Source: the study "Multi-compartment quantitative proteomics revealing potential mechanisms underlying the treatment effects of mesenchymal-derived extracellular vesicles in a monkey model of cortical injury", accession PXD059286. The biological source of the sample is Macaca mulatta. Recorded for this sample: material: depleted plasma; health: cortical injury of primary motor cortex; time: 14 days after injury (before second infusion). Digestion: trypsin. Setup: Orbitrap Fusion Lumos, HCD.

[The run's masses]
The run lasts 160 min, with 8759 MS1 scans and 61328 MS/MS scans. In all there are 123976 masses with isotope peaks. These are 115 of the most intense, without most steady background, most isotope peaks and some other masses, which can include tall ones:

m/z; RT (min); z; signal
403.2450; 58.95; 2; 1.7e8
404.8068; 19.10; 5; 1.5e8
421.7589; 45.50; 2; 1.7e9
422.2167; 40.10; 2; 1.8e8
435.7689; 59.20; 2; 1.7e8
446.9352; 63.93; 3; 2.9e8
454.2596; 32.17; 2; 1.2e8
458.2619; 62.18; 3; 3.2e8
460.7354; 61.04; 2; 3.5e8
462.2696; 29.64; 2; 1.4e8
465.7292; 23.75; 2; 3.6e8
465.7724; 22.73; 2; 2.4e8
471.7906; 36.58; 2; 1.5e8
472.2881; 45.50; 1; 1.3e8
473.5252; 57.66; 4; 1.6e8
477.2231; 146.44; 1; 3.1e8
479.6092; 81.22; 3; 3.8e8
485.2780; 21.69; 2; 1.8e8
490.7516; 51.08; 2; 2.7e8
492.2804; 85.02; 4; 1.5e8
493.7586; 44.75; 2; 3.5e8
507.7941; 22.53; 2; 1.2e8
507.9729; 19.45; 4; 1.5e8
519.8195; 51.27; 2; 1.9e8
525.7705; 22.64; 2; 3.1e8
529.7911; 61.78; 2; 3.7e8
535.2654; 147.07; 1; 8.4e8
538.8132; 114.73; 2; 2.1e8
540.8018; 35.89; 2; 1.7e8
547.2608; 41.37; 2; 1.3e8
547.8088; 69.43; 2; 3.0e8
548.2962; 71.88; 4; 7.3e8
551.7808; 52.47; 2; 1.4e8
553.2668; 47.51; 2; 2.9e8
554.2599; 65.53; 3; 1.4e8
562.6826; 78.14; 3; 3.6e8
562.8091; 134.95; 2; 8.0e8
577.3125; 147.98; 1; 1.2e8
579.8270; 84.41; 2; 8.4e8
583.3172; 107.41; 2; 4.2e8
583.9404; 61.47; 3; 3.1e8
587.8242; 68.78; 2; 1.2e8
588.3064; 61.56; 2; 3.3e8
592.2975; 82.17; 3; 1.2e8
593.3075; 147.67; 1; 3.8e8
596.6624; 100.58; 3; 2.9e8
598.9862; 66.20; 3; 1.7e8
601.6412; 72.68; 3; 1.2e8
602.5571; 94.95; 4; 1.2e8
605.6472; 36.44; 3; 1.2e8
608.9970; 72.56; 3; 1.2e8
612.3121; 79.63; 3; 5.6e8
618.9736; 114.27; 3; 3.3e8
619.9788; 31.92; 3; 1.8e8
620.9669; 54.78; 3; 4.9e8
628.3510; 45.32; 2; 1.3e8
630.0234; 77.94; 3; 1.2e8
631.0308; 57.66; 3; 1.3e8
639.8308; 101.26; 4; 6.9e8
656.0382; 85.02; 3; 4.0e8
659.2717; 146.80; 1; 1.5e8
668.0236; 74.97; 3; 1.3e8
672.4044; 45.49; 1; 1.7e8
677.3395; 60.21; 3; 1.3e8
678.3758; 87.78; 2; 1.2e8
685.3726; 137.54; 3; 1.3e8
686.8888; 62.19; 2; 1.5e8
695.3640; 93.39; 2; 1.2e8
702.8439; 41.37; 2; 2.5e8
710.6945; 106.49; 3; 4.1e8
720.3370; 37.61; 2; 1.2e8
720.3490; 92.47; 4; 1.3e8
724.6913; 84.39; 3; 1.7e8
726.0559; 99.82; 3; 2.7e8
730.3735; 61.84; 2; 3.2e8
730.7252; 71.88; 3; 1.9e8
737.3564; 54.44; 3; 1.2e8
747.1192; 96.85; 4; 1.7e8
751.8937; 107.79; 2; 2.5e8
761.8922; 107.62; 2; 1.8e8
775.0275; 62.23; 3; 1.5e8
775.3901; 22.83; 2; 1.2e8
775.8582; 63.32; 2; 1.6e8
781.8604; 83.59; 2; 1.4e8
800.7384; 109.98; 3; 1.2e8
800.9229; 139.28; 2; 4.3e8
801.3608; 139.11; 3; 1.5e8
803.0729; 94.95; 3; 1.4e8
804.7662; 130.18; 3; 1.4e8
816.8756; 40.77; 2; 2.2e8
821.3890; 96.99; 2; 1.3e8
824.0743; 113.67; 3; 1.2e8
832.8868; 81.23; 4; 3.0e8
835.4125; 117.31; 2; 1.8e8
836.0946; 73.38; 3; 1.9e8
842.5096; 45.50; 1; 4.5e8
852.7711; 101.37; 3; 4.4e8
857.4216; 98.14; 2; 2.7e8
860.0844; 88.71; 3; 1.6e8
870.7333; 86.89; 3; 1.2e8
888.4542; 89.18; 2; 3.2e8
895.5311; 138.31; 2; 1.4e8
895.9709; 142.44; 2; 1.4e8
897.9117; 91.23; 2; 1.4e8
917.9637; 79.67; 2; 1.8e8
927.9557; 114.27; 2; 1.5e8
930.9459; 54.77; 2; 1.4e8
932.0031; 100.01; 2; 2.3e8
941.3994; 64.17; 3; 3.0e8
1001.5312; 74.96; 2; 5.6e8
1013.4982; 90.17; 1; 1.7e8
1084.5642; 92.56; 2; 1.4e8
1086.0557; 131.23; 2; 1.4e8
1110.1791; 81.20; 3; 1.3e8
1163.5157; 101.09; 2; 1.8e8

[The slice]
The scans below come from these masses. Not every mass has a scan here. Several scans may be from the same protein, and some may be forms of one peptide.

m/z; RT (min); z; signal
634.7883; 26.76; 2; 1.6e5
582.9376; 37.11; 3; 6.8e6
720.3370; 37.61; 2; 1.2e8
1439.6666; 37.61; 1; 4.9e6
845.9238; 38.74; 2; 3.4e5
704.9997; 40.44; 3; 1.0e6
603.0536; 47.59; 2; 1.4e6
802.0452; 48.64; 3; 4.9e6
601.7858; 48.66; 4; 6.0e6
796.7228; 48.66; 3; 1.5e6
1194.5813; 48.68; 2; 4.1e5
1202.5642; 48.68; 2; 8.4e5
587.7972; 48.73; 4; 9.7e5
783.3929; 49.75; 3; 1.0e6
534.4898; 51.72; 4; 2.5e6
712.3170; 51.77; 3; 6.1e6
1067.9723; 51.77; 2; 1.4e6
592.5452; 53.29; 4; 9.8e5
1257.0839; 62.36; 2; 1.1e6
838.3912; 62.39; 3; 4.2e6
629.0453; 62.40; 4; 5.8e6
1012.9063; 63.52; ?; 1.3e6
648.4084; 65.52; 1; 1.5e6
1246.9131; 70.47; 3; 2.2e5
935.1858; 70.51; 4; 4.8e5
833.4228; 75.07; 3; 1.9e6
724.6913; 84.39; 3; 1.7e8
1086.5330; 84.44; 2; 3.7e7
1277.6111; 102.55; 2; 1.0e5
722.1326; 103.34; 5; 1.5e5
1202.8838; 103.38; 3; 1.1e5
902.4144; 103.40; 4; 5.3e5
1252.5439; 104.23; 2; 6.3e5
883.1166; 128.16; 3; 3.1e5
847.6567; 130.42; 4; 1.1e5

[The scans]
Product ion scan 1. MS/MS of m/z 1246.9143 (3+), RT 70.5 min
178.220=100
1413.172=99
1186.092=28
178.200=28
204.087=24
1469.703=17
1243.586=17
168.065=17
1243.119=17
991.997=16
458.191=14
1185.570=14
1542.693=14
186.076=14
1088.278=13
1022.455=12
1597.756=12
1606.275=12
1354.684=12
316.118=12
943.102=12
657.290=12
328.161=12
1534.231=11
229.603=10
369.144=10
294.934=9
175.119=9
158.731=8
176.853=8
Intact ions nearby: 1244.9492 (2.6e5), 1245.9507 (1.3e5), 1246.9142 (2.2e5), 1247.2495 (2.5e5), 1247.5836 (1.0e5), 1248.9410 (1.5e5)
Peak identities: {"y1": 175.119, "y13": 1354.684, "y18++": 991.997, "y22++": 1185.570, "y23++": 1243.119, "y27++": 1413.172, "b3": 316.118, "b5": 458.191, "b7": 657.290, "b4-H2O": 369.144, "internal-AQQ": 328.161}
Candidates:
  ADEAAAQQQPGADDQGMAHSFTRPENAALPLSESAR isolated at M+1 (90%)
Source protein: Rhesus theta defensin-1/2 subunit B (RTD1B, P82271)

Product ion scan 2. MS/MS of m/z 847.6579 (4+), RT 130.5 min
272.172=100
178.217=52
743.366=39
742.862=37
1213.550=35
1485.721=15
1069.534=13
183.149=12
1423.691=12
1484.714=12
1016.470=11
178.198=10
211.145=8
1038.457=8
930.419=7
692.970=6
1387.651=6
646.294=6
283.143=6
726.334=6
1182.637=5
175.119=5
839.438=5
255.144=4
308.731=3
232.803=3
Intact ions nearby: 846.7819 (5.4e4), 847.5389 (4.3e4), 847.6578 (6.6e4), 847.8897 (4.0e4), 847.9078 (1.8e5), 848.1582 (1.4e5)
Peak identities: nothing assigned
Candidates: no peptide assigned

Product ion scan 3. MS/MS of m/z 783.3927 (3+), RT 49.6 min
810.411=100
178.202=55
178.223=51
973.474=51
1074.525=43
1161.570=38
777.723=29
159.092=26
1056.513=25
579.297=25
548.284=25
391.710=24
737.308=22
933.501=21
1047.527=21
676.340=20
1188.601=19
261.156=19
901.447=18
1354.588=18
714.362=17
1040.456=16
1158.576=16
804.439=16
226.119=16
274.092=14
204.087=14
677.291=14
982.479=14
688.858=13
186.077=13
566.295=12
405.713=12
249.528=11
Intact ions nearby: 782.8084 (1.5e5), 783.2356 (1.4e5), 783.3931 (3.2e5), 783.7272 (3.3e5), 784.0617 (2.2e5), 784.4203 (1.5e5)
Peak identities: {"y2": 261.156, "y4": 548.284, "y5": 676.340, "y6": 804.439, "y8": 1047.527, "y9": 1161.570, "b8": 810.411, "b8++": 405.713, "b9": 973.474, "b10": 1074.525, "b10-H2O": 1056.513, "p-NH3+++": 777.723, "immonium W": 159.092}
Candidates:
  LRT[Dehydrated]EGDGVYTLNNEKQWTNK (15%)
  LRTEGD[Dehydrated]GVYTLNNEKQWTNK (15%)
  LRTE[Dehydrated]GDGVYTLNNEKQWTNK (5%)
These differ only in where the modification sits.
Source protein: Haptoglobin (DHODH, F6Z0R5), if the peptide is right

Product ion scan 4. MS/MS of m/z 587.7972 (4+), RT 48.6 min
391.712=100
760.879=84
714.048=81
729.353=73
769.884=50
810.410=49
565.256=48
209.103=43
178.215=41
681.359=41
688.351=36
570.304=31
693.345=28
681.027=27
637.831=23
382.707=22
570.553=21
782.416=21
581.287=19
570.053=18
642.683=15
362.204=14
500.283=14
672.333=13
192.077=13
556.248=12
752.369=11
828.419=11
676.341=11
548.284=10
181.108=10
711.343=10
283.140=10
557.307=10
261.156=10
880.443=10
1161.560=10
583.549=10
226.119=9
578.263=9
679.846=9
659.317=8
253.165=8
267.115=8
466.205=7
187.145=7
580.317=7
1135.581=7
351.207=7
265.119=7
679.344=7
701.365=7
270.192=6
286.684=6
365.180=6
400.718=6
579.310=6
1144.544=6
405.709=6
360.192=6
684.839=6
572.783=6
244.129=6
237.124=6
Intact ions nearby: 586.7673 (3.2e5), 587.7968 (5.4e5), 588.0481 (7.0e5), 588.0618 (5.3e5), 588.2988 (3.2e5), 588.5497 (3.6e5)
Peak identities: nothing assigned
Candidates: none found

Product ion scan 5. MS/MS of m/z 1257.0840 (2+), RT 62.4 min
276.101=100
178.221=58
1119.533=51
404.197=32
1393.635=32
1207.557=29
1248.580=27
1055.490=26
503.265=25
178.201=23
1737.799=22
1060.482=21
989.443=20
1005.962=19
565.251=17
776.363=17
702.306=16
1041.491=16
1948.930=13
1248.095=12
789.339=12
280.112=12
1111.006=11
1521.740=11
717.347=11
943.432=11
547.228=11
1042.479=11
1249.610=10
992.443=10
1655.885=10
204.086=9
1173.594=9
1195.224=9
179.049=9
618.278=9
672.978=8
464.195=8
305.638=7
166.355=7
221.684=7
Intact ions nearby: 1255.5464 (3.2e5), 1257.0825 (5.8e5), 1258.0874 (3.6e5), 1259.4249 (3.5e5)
Peak identities: {"y1": 179.049, "y2": 276.101, "y3": 404.197, "y4": 503.265, "y7": 776.363, "y9": 992.443, "y17": 1948.930, "b4": 565.251, "b5": 702.306, "b6": 789.339, "b8": 989.443, "b9": 1060.482, "b10": 1207.557, "b11": 1393.635, "b12": 1521.740, "b14": 1737.799, "b17++": 1005.962, "b18++": 1055.490, "b19++": 1119.533, "b4-H2O": 547.228, "b9-H2O": 1042.479, "a2": 280.112, "p-H2O++": 1248.095, "p-NH3++": 1248.580}
Candidates:
  C[Carbamidomethyl]FKEHSSLAFWKTDASDVKPC[Carbamidomethyl] (99%)
Source protein: Beta-2-glycoprotein 1 (EGK_08894, G7NJA8)

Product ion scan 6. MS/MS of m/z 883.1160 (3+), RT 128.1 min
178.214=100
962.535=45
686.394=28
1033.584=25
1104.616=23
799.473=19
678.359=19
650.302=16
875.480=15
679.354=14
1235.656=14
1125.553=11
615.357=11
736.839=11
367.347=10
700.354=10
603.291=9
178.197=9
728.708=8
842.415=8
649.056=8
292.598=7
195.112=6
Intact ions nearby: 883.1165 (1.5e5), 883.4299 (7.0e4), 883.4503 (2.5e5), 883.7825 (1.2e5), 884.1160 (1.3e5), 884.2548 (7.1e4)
Peak identities: {"y6": 615.357, "y7": 686.394, "y8": 799.473, "y9": 962.535, "y10": 1033.584, "y11": 1104.616, "y12": 1235.656, "b14++": 650.302}
Candidates:
  GGTLGMPKDEAANGLMAAYLAQAGLAR (90%)
Source protein: Collectin-11 (COLEC11, I0FLE9)

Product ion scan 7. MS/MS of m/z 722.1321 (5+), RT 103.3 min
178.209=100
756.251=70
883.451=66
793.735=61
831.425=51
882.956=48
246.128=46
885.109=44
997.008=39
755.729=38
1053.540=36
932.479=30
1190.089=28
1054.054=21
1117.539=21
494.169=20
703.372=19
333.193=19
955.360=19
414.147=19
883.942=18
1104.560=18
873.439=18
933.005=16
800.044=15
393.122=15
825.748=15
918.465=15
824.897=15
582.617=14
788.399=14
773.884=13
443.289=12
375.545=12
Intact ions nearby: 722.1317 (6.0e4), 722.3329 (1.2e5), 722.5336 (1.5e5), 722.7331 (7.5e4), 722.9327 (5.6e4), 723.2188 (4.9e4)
Peak identities: {"y2": 333.193, "y9": 1104.560, "y14++": 882.956, "y15++": 932.479, "y16++": 997.008, "y17++": 1053.540, "y20++": 1190.089, "y20+++": 793.735, "y21+++": 831.425, "b6": 756.251, "b8": 955.360, "b3-H2O": 393.122, "b4-H2O": 494.169, "y14++ M+1": 883.451}
Candidates:
  C[Carbamidomethyl]SYTEDAQC[Carbamidomethyl]IDGTIEVPKC[Carbamidomethyl]FKEHSSLAFWK (90%)
Source protein: Beta-2-glycoprotein 1 (EGK_08894, G7NJA8)

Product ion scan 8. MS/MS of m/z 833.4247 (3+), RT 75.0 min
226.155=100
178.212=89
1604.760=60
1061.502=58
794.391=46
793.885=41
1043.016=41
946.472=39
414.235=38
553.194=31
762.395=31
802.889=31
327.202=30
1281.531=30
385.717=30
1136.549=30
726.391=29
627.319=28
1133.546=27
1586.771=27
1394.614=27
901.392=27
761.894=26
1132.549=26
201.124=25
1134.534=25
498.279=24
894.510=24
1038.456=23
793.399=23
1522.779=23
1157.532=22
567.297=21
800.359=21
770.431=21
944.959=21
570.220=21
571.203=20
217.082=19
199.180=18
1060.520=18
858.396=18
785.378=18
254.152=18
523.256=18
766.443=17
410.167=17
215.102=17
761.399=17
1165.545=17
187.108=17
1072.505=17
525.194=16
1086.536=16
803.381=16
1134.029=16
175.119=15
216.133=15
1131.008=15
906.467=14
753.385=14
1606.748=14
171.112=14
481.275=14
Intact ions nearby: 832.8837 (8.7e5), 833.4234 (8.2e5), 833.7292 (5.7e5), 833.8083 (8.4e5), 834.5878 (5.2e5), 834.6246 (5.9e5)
Peak identities: {"y8": 901.392, "y9": 1038.456, "y11": 1281.531, "y12": 1394.614, "y14": 1604.760, "y14++": 802.889, "y17++": 944.959, "y19++": 1043.016, "y20++": 1086.536, "b3": 327.202, "b4": 414.235, "b8": 766.443, "b9": 894.510, "y2-H2O": 216.133, "y14-H2O": 1586.771, "y14-H2O++": 793.885, "y15-NH3++": 858.396, "a2": 171.112, "internal-PVG": 254.152, "internal-PVGVQ": 481.275, "y14-H2O++ M+1": 794.391}
Candidates:
  TPKSPVGVQPILNEHTFC[Carbamidomethyl]AGMSK (90%)
Source protein: a variant or close relative of Haptoglobin (DHODH, F6Z0R5)

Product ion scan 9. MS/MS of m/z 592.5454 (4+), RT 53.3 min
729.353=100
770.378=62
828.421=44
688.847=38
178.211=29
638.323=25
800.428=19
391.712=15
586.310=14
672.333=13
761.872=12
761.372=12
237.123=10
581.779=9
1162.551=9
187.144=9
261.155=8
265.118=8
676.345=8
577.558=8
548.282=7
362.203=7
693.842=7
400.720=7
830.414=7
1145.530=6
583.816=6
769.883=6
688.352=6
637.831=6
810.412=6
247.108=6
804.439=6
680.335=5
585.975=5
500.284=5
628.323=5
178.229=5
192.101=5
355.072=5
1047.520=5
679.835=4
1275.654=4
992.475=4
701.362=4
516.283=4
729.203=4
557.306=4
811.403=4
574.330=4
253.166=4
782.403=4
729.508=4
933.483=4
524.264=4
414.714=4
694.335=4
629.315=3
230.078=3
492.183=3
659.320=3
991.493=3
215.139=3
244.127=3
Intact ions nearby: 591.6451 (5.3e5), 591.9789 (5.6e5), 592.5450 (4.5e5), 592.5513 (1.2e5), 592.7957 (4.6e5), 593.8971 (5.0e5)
Peak identities: {"y2": 261.155, "y3": 362.203, "y4": 548.282, "y5": 676.345, "y6": 804.439, "y7": 933.483, "y8": 1047.520, "y8++": 524.264, "y9": 1162.551, "y9++": 581.779, "y10++": 638.323, "y11++": 688.847, "y12++": 770.378, "b4": 500.284, "b5": 557.306, "b6": 672.333, "b7": 729.353, "b8": 828.421, "b8++": 414.714, "b9": 991.493, "y2-NH3": 244.127, "y5-NH3": 659.320, "y9-NH3": 1145.530, "y10-H2O++": 629.315, "y11-H2O++": 679.835, "y11-NH3++": 680.335, "y12-H2O++": 761.372, "y12-NH3++": 761.872, "b2-NH3": 253.166, "b8-H2O": 810.412, "b8-NH3": 811.403, "a7": 701.362, "a8": 800.428, "internal-TL-CO": 187.144, "internal-TL": 215.139, "internal-N[Deamidated]N": 230.078, "internal-YT-CO": 237.123, "internal-YT-H2O": 247.108, "internal-YT": 265.118}
Candidates:
  LRTEGDGVYTLN[Deamidated]NEKQWTNK (98%)
Source protein: Haptoglobin (DHODH, F6Z0R5)

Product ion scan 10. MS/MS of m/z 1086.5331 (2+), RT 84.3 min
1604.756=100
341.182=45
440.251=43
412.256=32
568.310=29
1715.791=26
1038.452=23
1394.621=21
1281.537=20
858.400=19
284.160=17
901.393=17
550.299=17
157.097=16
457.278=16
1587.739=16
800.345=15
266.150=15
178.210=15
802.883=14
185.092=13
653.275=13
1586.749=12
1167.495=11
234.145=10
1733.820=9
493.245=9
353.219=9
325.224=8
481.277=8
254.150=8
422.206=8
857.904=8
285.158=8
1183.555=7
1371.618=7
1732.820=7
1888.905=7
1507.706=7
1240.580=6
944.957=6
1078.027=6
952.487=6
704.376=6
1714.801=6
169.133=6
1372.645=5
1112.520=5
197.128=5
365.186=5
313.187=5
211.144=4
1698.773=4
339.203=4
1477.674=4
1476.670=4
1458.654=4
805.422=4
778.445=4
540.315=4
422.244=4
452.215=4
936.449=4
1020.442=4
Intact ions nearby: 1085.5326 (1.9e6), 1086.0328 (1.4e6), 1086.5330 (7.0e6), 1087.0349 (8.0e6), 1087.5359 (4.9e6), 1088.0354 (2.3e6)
Relative to scan 8, this peptide measures about 326.20 Da lighter. Shared peaks include that scan's y8, y9, y11, y12, y14, y14++ and y17++. Shifted by that mass: scan 8's b8 to 440.251 (b5 here), b9 to 568.310 (b6 here).
Peak identities: {"y2": 234.145, "y3": 365.186, "y4": 422.206, "y5": 493.245, "y6": 653.275, "y7": 800.345, "y8": 901.393, "y9": 1038.452, "y10": 1167.495, "y11": 1281.537, "y12": 1394.621, "y13": 1507.706, "y14": 1604.756, "y14++": 802.883, "y15": 1732.820, "y17": 1888.905, "y17++": 944.957, "b2": 185.092, "b3": 284.160, "b4": 341.182, "b5": 440.251, "b6": 568.310, "b8": 778.445, "y9-H2O": 1020.442, "y14-H2O": 1586.749, "y14-NH3": 1587.739, "y15-H2O": 1714.801, "y15-NH3": 1715.791, "y15-H2O++": 857.904, "y15-NH3++": 858.400, "y17-NH3++": 936.449, "b3-H2O": 266.150, "b5-H2O": 422.244, "b6-H2O": 550.299, "b16-NH3": 1733.820, "a2": 157.097, "a4": 313.187, "a5": 412.256, "a6": 540.315, "p-NH3++": 1078.027, "internal-PV-CO": 169.133, "internal-PV": 197.128, "internal-PI": 211.144, "internal-PVG": 254.150, "internal-GVQ": 285.158, "internal-QPI": 339.203, "internal-PVGV": 353.219, "internal-PVGVQ": 481.277, "internal-PILNEH": 704.376}
Candidates:
  SPVGVQPILNEHTFC[Carbamidomethyl]AGMSK (99%)
Source protein: a variant or close relative of Haptoglobin (DHODH, F6Z0R5)

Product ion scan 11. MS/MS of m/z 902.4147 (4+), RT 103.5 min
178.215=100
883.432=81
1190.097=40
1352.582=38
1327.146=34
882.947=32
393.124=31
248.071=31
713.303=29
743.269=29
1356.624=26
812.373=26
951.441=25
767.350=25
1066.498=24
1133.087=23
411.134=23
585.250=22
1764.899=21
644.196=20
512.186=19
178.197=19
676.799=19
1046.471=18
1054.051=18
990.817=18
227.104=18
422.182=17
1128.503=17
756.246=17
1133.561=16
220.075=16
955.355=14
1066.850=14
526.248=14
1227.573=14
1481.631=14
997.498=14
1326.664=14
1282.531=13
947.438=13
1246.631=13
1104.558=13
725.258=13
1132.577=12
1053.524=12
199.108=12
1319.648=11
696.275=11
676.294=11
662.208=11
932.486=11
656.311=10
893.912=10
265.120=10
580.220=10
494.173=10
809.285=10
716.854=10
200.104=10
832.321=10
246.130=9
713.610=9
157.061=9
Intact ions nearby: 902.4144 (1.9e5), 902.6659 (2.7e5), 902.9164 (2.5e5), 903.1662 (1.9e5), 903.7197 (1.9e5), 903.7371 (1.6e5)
Same neutral mass as scan 7, at another charge and at about the same time. Recurring here: scan 7's b6, b8, y9, y14++, y15++ and y20++.
Peak identities: {"y9": 1104.558, "y14": 1764.899, "y14++": 882.947, "y15++": 932.486, "y19++": 1132.577, "y20++": 1190.097, "y21++": 1246.631, "y22++": 1326.664, "b2": 248.071, "b3": 411.134, "b4": 512.186, "b6": 756.246, "b8": 955.355, "b3-H2O": 393.124, "b4-H2O": 494.173, "b7-H2O": 809.285, "a2": 220.075, "y19++ M+1": 1133.087}
Candidates:
  C[Carbamidomethyl]SYTEDAQC[Carbamidomethyl]IDGTIEVPKC[Carbamidomethyl]FKEHSSLAFWK (90%)
Source protein: Beta-2-glycoprotein 1 (EGK_08894, G7NJA8)
Likely also present: GNDDHWIIDTDYDTYAVQYSC[Carbamidomethyl]R, charge 3, m/z 903.05; its peaks: y3 422.182, y4 585.250, y5 713.303, y6 812.373, b8 951.441, y8 1046.471, b11 1282.531

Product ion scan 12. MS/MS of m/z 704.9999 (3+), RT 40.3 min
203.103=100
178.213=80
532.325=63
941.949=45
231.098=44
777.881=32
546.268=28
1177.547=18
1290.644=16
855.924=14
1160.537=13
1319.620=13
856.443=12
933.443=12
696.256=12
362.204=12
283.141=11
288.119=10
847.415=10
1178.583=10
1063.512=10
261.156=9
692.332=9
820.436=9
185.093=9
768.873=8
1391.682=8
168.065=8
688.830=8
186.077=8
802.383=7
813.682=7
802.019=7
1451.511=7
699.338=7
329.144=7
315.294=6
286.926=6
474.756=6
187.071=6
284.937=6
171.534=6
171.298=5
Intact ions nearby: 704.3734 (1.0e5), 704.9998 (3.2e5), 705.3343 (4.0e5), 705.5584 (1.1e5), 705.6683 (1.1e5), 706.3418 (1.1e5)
Peak identities: {"y2": 261.156, "y3": 362.204, "y5": 692.332, "y6": 820.436, "y8": 1063.512, "y9": 1177.547, "y10": 1290.644, "y11": 1391.682, "y12++": 777.881, "y14++": 855.924, "y16++": 941.949, "b2": 231.098, "b3": 288.119, "y4-H2O": 546.268, "y9-NH3": 1160.537, "y12-H2O++": 768.873, "y14-NH3++": 847.415, "y16-NH3++": 933.443, "a2": 203.103, "internal-EG": 187.071, "internal-GDGV": 329.144}
Candidates:
  TEGDGVYTLNNEKQW[Oxidation]TNK (75%)
Source protein: Haptoglobin (DHODH, F6Z0R5), if the peptide is right

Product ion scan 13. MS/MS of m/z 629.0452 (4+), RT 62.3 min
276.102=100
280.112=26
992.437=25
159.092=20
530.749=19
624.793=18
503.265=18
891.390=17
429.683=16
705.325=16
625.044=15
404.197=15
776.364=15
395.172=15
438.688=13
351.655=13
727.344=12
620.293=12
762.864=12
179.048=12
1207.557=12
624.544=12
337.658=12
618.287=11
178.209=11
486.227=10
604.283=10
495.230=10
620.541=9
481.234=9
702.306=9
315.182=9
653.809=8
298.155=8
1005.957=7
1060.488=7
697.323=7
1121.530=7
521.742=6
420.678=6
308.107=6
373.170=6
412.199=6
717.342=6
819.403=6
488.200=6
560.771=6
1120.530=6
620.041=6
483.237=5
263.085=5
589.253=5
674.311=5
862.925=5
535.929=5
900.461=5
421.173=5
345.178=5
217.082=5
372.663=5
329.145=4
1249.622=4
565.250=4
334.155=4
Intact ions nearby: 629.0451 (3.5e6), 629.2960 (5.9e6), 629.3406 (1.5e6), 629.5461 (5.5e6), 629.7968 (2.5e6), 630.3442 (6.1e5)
The same neutral mass as scan 5, at another charge and at about the same time. Shared peaks include that scan's b10, b17++, y1, y2, y3, y4, y7 and y9.
Peak identities: {"y1": 179.048, "y2": 276.102, "y3": 404.197, "y4": 503.265, "y5": 618.287, "y6": 705.325, "y7": 776.364, "y8": 891.390, "y9": 992.437, "y10": 1120.530, "y10++": 560.771, "y11++": 653.809, "y12++": 727.344, "y13++": 762.864, "y14++": 819.403, "y15++": 862.925, "b2": 308.107, "b4": 565.250, "b5": 702.306, "b5++": 351.655, "b6++": 395.172, "b7++": 438.688, "b8++": 495.230, "b9": 1060.488, "b9++": 530.749, "b10": 1207.557, "b10++": 604.283, "b11++": 697.323, "b17++": 1005.957, "b7-H2O++": 429.683, "b8-H2O++": 486.227, "b9-H2O++": 521.742, "a2": 280.112, "a5": 674.311, "p-H2O++++": 624.544, "p-NH3++++": 624.793, "internal-TD": 217.082, "internal-WK": 315.182, "internal-FW": 334.155, "internal-KTD": 345.178, "internal-ASDV": 373.170, "immonium W": 159.092, "p-NH3++++ M+1": 625.044, "y10 M+1": 1121.530}
Candidates:
  C[Carbamidomethyl]FKEHSSLAFWKTDASDVKPC[Carbamidomethyl] (99%)
Source protein: Beta-2-glycoprotein 1 (EGK_08894, G7NJA8)

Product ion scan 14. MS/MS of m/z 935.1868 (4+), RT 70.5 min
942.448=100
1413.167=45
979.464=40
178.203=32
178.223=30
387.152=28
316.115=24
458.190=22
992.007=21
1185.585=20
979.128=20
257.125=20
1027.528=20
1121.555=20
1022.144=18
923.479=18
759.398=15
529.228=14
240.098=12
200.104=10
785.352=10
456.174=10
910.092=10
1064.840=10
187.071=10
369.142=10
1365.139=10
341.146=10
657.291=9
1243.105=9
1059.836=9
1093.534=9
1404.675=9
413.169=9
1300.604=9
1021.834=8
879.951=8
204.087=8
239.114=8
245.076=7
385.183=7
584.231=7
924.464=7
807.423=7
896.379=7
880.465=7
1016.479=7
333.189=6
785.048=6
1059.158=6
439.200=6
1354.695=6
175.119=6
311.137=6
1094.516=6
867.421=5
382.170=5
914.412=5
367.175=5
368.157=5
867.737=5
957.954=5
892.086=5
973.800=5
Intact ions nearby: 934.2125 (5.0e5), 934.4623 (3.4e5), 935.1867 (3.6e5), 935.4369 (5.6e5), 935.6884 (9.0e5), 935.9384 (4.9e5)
Peak identities: {"y1": 175.119, "y3": 333.189, "y7": 759.398, "y13": 1354.695, "y16++": 879.951, "y17++": 923.479, "y18++": 992.007, "y19++": 1027.528, "y21++": 1121.555, "y22++": 1185.585, "y23++": 1243.105, "y24++": 1300.604, "y24+++": 867.421, "y26+++": 910.092, "y27++": 1413.167, "y27+++": 942.448, "b2": 187.071, "b3": 316.115, "b4": 387.152, "b5": 458.190, "b6": 529.228, "b7": 657.291, "b8": 785.352, "b4-H2O": 369.142, "b9-NH3": 896.379, "internal-AQ": 200.104, "internal-DE": 245.076, "internal-QQ": 257.125, "internal-PEN": 341.146, "internal-QQQ": 385.183, "internal-PGADD": 456.174, "internal-PGADDQ": 584.231}
Candidates:
  ADEAAAQQQPGADDQGMAHSFTRPENAALPLSESAR (99%)
Source protein: Rhesus theta defensin-1/2 subunit B (RTD1B, P82271)

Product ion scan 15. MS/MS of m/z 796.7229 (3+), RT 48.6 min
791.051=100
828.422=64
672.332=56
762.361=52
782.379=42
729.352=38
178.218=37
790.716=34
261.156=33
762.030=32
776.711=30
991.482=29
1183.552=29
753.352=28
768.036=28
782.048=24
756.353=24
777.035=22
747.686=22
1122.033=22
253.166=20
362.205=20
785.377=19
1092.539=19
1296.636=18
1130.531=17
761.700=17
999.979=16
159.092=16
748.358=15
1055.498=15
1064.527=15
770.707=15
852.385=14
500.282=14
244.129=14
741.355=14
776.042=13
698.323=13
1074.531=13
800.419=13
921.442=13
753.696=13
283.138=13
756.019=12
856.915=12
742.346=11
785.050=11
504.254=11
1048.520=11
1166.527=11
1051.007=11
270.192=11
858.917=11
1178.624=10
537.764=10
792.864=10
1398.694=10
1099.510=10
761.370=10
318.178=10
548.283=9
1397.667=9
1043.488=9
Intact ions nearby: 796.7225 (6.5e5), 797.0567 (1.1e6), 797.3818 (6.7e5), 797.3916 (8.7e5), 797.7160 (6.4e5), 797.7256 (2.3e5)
Compared with scan 9, the neutral mass is about 20.99 Da heavier. Shared peaks include scan 9's b4, b6, b7, b8, b9, y2, y3 and y4. Moved by the same mass: scan 9's y9 to 1183.552.
Peak identities: {"y2": 261.156, "y3": 362.205, "y4": 548.283, "y9": 1183.552, "y10": 1296.636, "y11": 1397.667, "y14++": 858.917, "b2": 270.192, "b4": 500.282, "b6": 672.332, "b7": 729.352, "b8": 828.422, "b9": 991.482, "b10": 1092.539, "b14++": 792.864, "b15++": 856.915, "b18++": 1064.527, "y2-NH3": 244.129, "y9-NH3": 1166.527, "b2-NH3": 253.166, "b10-H2O": 1074.531, "b10-H2O++": 537.764, "b18-H2O++": 1055.498, "p-H2O+++": 790.716, "p-NH3+++": 791.051, "immonium W": 159.092}
Candidates:
  LRTEGDGVYTLNNEKQWTNK, carrying a sodium ion in place of a proton (+21.982 Da) at an undetermined site (90%)
Source protein: Haptoglobin (DHODH, F6Z0R5)

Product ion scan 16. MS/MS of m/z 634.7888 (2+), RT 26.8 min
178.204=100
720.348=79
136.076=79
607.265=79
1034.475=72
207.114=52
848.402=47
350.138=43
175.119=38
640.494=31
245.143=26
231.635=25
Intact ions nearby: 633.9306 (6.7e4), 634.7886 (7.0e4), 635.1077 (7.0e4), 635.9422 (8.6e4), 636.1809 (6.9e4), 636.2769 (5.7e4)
Peak identities: {"y1": 175.119, "y5": 607.265, "y6": 720.348, "y7": 848.402, "y9": 1034.475, "b3": 350.138, "a2": 207.114, "immonium Y": 136.076}
Candidates:
  YADAQLSC[Carbamidomethyl]QGR (99%)
Source protein: Collectin-11 (COLEC11, I0FLE9)

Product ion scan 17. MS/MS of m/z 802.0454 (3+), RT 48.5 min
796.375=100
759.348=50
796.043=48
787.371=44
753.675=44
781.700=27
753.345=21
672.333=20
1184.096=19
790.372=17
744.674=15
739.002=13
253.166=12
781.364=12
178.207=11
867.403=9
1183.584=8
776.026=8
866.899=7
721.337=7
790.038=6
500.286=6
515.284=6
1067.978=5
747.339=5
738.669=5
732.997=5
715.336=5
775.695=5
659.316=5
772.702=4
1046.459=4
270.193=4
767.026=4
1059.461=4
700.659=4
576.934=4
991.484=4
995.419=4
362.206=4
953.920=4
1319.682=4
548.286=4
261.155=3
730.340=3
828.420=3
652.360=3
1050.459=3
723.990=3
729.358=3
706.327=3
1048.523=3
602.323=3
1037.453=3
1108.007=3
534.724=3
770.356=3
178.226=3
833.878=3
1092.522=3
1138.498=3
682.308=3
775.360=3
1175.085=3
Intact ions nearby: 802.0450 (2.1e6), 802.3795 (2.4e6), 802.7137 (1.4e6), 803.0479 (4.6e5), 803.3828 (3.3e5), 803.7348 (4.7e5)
Against scan 15, the neutral mass is about 15.97 Da heavier. The peaks in common include scan 15's b6, b7, b8, b9, b10, y2, y3 and y4. Shifted by that mass, divided by the ion's charge: scan 15's y14++ to 866.899.
Peak identities: {"y2": 261.155, "y3": 362.206, "y4": 548.286, "y14++": 866.899, "y18++": 1067.978, "b2": 270.193, "b4": 500.286, "b6": 672.333, "b7": 729.358, "b8": 828.420, "b9": 991.484, "b10": 1092.522, "b12": 1319.682, "y5-NH3": 659.316, "y8-NH3++": 534.724, "y18-NH3++": 1059.461, "b2-NH3": 253.166, "p-H2O+++": 796.043, "p-NH3+++": 796.375, "y14++ M+1": 867.403}
Candidates:
  LRTEGDGVYTLNNEKQWTNK + a calcium ion in place of two protons (+37.947 Da) (site open) (90%)
Source protein: Haptoglobin (DHODH, F6Z0R5)

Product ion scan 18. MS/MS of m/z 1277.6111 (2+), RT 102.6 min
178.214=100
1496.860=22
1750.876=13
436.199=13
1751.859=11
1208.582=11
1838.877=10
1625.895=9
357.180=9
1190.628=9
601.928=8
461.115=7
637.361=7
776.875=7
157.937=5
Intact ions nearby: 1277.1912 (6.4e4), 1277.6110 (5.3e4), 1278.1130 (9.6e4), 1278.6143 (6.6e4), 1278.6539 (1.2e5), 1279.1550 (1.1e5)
Peak identities: {"y3": 436.199, "y11": 1208.582, "y17": 1750.876, "b3": 357.180}
Candidates:
  DIQMTQSPSSLSASVGDTVTITC[Carbamidomethyl]R (60%)
Source protein: Ig-like domain-containing protein (A0A5F8A7P3), if the peptide is right

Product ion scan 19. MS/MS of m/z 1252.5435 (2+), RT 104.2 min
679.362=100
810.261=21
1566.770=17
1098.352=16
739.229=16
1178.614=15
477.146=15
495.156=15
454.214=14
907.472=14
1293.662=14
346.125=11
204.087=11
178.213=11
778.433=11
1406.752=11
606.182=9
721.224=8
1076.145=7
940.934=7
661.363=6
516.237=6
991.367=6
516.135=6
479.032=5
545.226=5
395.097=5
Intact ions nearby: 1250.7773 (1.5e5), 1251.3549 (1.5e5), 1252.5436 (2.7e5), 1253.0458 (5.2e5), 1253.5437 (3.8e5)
Peak identities: {"y3": 454.214, "y5": 679.362, "y6": 778.433, "y7": 907.472, "y10": 1178.614, "y11": 1293.662, "y12": 1406.752, "y13": 1566.770, "y16++": 940.934, "b4": 495.156, "b6": 739.229, "b7": 810.261, "b9": 1098.352, "b4-H2O": 477.146, "b5-H2O": 606.182, "b6-H2O": 721.224, "internal-TED": 346.125}
Candidates:
  C[Pyro-carbamidomethyl]SYTEDAQC[Carbamidomethyl]IDGTIEVPKC[Carbamidomethyl]FK (70%)
Source protein: Beta-2-glycoprotein 1 (EGK_08894, G7NJA8), if the peptide is right

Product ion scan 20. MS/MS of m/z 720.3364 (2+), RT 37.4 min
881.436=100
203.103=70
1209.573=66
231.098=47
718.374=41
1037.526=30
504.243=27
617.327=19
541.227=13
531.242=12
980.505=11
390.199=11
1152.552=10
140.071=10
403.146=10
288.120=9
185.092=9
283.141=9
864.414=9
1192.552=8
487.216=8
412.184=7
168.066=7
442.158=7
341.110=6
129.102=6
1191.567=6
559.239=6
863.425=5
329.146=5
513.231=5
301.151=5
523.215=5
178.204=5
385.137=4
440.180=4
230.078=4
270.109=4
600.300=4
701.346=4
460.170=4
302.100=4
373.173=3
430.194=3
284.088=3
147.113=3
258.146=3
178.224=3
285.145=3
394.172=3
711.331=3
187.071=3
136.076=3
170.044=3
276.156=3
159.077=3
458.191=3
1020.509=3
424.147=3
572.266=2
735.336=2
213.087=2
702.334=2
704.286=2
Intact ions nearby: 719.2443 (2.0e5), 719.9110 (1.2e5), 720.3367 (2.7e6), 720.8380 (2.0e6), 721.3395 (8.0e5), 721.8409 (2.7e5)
Peak identities: {"y1": 147.113, "y2": 276.156, "y3": 390.199, "y4": 504.243, "y5": 617.327, "y6": 718.374, "y7": 881.436, "y8": 980.505, "y9": 1037.526, "y10": 1152.552, "y11": 1209.573, "b2": 231.098, "b3": 288.120, "b4": 403.146, "b5": 460.170, "b6": 559.239, "y1-H2O": 129.102, "y2-H2O": 258.146, "y3-NH3": 373.173, "y4-NH3": 487.216, "y5-NH3": 600.300, "y6-NH3": 701.346, "y7-H2O": 863.425, "y7-NH3": 864.414, "y9-NH3": 1020.509, "y11-H2O": 1191.567, "y11-NH3": 1192.552, "b2-H2O": 213.087, "b3-H2O": 270.109, "b4-H2O": 385.137, "b5-H2O": 442.158, "b6-H2O": 541.227, "b7-H2O": 704.286, "a2": 203.103, "a6": 531.242, "p-H2O++": 711.331, "internal-EG-CO": 159.077, "internal-EG": 187.071, "internal-GDG": 230.078, "internal-EGD-H2O": 284.088, "internal-EGD": 302.100, "internal-GDGV": 329.146, "immonium Y": 136.076}
Candidates:
  TEGDGVYTLNNEK (99%)
Source protein: Haptoglobin (DHODH, F6Z0R5)

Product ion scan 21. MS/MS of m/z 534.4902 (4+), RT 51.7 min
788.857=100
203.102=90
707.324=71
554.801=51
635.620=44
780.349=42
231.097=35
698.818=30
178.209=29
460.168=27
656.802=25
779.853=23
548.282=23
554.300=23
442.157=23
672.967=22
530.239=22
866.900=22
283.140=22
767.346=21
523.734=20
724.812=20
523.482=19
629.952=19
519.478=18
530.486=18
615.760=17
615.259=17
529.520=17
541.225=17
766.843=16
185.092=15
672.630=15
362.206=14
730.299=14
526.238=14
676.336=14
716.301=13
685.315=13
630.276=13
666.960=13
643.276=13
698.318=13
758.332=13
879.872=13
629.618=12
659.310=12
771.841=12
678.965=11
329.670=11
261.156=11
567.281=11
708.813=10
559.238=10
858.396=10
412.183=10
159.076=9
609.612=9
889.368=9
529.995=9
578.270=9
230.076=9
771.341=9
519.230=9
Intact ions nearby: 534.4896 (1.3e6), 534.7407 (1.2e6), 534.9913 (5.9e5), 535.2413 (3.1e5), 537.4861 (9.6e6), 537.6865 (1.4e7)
Compared with scan 17, this peptide measures about 269.18 Da lighter. The peaks in common include scan 17's y2, y3, y4 and y14++. Shifted by that mass: that scan's b4 to 231.097 (b2 here), b7 to 460.168 (b5 here), b8 to 559.238 (b6 here).
Peak identities: {"y2": 261.156, "y3": 362.206, "y4": 548.282, "y5": 676.336, "y10++": 656.802, "y11++": 707.324, "y12++": 788.857, "y12+++": 526.238, "y14++": 866.900, "y14+++": 578.270, "y16+++": 635.620, "b2": 231.097, "b5": 460.168, "b6": 559.238, "b13++": 730.299, "y5-NH3": 659.310, "y5-H2O++": 329.670, "y11-H2O++": 698.318, "y11-NH3++": 698.818, "y12-H2O++": 779.853, "y12-NH3++": 780.349, "y14-NH3++": 858.396, "b5-H2O": 442.157, "b6-H2O": 541.225, "a2": 203.102, "internal-GDG": 230.076, "internal-QWTN": 530.239}
Candidates:
  TEGDGVYTLNNEKQWTNK + a calcium ion in place of two protons (+37.947 Da) (site open) (90%)
Source protein: Haptoglobin (DHODH, F6Z0R5)

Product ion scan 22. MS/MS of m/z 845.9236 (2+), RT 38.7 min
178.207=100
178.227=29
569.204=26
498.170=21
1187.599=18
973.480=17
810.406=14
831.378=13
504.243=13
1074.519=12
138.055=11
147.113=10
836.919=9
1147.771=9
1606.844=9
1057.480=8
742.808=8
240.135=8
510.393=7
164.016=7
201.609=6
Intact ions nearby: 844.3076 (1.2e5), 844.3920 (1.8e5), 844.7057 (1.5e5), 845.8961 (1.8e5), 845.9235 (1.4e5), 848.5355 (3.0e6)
Peak identities: {"y1": 147.113, "y4": 504.243, "b8": 810.406, "b9": 973.480, "b10": 1074.519, "b11": 1187.599, "b10-NH3": 1057.480, "p-H2O++": 836.919}
Candidates:
  LRT[Dehydrated]EGDGVYTLNNEK (15%)
  LRTEGD[Dehydrated]GVYTLNNEK (15%)
  LRTE[Dehydrated]GDGVYTLNNEK (5%)
These differ only in where the modification sits.
Source protein: Haptoglobin (DHODH, F6Z0R5), if the peptide is right

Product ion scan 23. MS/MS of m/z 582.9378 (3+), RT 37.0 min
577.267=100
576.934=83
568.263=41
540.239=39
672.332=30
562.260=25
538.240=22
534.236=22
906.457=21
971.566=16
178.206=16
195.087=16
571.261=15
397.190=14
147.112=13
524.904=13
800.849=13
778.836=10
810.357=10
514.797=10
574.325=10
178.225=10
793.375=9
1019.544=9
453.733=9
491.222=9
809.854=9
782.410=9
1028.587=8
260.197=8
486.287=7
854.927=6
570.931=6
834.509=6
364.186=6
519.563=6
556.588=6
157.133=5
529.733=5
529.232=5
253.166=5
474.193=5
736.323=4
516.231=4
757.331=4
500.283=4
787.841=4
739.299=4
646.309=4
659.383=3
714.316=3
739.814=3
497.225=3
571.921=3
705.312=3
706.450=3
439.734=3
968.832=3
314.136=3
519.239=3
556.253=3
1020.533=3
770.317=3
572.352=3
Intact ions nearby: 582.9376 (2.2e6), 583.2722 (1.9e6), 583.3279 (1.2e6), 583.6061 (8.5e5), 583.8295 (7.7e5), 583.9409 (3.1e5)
Peak identities: nothing assigned
Candidates: no peptide assigned

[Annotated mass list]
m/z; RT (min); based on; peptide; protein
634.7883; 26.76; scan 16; YADAQLSC[Carbamidomethyl]QGR; COLEC11
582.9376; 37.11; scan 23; not assigned; -
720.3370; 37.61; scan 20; TEGDGVYTLNNEK; DHODH
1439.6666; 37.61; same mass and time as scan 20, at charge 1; TEGDGVYTLNNEK; DHODH
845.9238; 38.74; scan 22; LRT[Dehydrated]EGDGVYTLNNEK (only a guess); DHODH, if the peptide is right
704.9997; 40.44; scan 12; TEGDGVYTLNNEKQW[Oxidation]TNK (uncertain); DHODH, if the peptide is right
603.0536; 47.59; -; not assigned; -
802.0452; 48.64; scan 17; LRTEGDGVYTLNNEKQWTNK with a calcium ion in place of two protons (+37.947 Da); the site is not settled; DHODH
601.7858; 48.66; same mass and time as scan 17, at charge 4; LRTEGDGVYTLNNEKQWTNK + a calcium ion in place of two protons (+37.947 Da) (site open); DHODH
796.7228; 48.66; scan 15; LRTEGDGVYTLNNEKQWTNK, carrying a sodium ion in place of a proton (+21.982 Da) at an undetermined site; DHODH
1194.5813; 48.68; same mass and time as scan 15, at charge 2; LRTEGDGVYTLNNEKQWTNK with a sodium ion in place of a proton (+21.982 Da); the site is not settled; DHODH
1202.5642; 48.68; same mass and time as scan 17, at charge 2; LRTEGDGVYTLNNEKQWTNK + a calcium ion in place of two protons (+37.947 Da) (site open); DHODH
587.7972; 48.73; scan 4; not assigned; -
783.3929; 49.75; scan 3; LRT[Dehydrated]EGDGVYTLNNEKQWTNK (only a guess); DHODH, if the peptide is right
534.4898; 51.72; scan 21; TEGDGVYTLNNEKQWTNK, carrying a calcium ion in place of two protons (+37.947 Da) at an undetermined site; DHODH
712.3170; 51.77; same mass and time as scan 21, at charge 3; TEGDGVYTLNNEKQWTNK, carrying a calcium ion in place of two protons (+37.947 Da) at an undetermined site; DHODH
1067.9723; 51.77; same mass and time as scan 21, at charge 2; TEGDGVYTLNNEKQWTNK + a calcium ion in place of two protons (+37.947 Da) (site open); DHODH
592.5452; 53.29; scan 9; LRTEGDGVYTLN[Deamidated]NEKQWTNK; DHODH
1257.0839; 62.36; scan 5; C[Carbamidomethyl]FKEHSSLAFWKTDASDVKPC[Carbamidomethyl]; Beta-2-glycoprotein 1 (G7NJA8)
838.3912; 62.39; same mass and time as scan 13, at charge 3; C[Carbamidomethyl]FKEHSSLAFWKTDASDVKPC[Carbamidomethyl]; Beta-2-glycoprotein 1 (G7NJA8)
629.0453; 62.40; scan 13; C[Carbamidomethyl]FKEHSSLAFWKTDASDVKPC[Carbamidomethyl]; Beta-2-glycoprotein 1 (G7NJA8)
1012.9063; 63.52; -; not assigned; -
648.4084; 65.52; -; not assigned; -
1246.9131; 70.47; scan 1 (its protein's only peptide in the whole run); ADEAAAQQQPGADDQGMAHSFTRPENAALPLSESAR isolated at M+1; RTD1B (rests on one peptide)
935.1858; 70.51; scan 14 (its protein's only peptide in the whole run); ADEAAAQQQPGADDQGMAHSFTRPENAALPLSESAR; RTD1B (rests on one peptide)
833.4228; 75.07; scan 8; TPKSPVGVQPILNEHTFC[Carbamidomethyl]AGMSK; a variant or close relative of DHODH
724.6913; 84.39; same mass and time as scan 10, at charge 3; SPVGVQPILNEHTFC[Carbamidomethyl]AGMSK; a variant or close relative of DHODH
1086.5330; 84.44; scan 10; SPVGVQPILNEHTFC[Carbamidomethyl]AGMSK; a variant or close relative of DHODH
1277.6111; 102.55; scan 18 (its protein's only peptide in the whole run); DIQMTQSPSSLSASVGDTVTITC[Carbamidomethyl]R (uncertain); Ig-like domain-containing protein (A0A5F8A7P3), if the peptide is right (rests on one peptide)
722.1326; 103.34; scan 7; C[Carbamidomethyl]SYTEDAQC[Carbamidomethyl]IDGTIEVPKC[Carbamidomethyl]FKEHSSLAFWK; Beta-2-glycoprotein 1 (G7NJA8)
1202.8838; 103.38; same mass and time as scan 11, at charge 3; C[Carbamidomethyl]SYTEDAQC[Carbamidomethyl]IDGTIEVPKC[Carbamidomethyl]FKEHSSLAFWK; Beta-2-glycoprotein 1 (G7NJA8)
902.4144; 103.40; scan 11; C[Carbamidomethyl]SYTEDAQC[Carbamidomethyl]IDGTIEVPKC[Carbamidomethyl]FKEHSSLAFWK; Beta-2-glycoprotein 1 (G7NJA8)
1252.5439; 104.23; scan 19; C[Pyro-carbamidomethyl]SYTEDAQC[Carbamidomethyl]IDGTIEVPKC[Carbamidomethyl]FK (uncertain); Beta-2-glycoprotein 1 (G7NJA8), if the peptide is right
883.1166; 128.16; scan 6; GGTLGMPKDEAANGLMAAYLAQAGLAR; COLEC11
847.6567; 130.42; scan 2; not assigned; -

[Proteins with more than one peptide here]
- Scans 5, 7, 11 and 13: 2 peptides of Beta-2-glycoprotein 1 (EGK_08894, G7NJA8). These scans cover residues 307-345 of its 345 residues. Scan 19 may belong here too.
- Scans 6 and 16: 2 peptides of Collectin-11 (COLEC11, I0FLE9). These scans cover residues 163-200 of its 271 residues.
- Scans 8, 9, 10, 15, 17, 20 and 21: 5 peptides of Haptoglobin (DHODH, F6Z0R5) or of its close relatives. Scans 3, 12 and 22 may belong here too.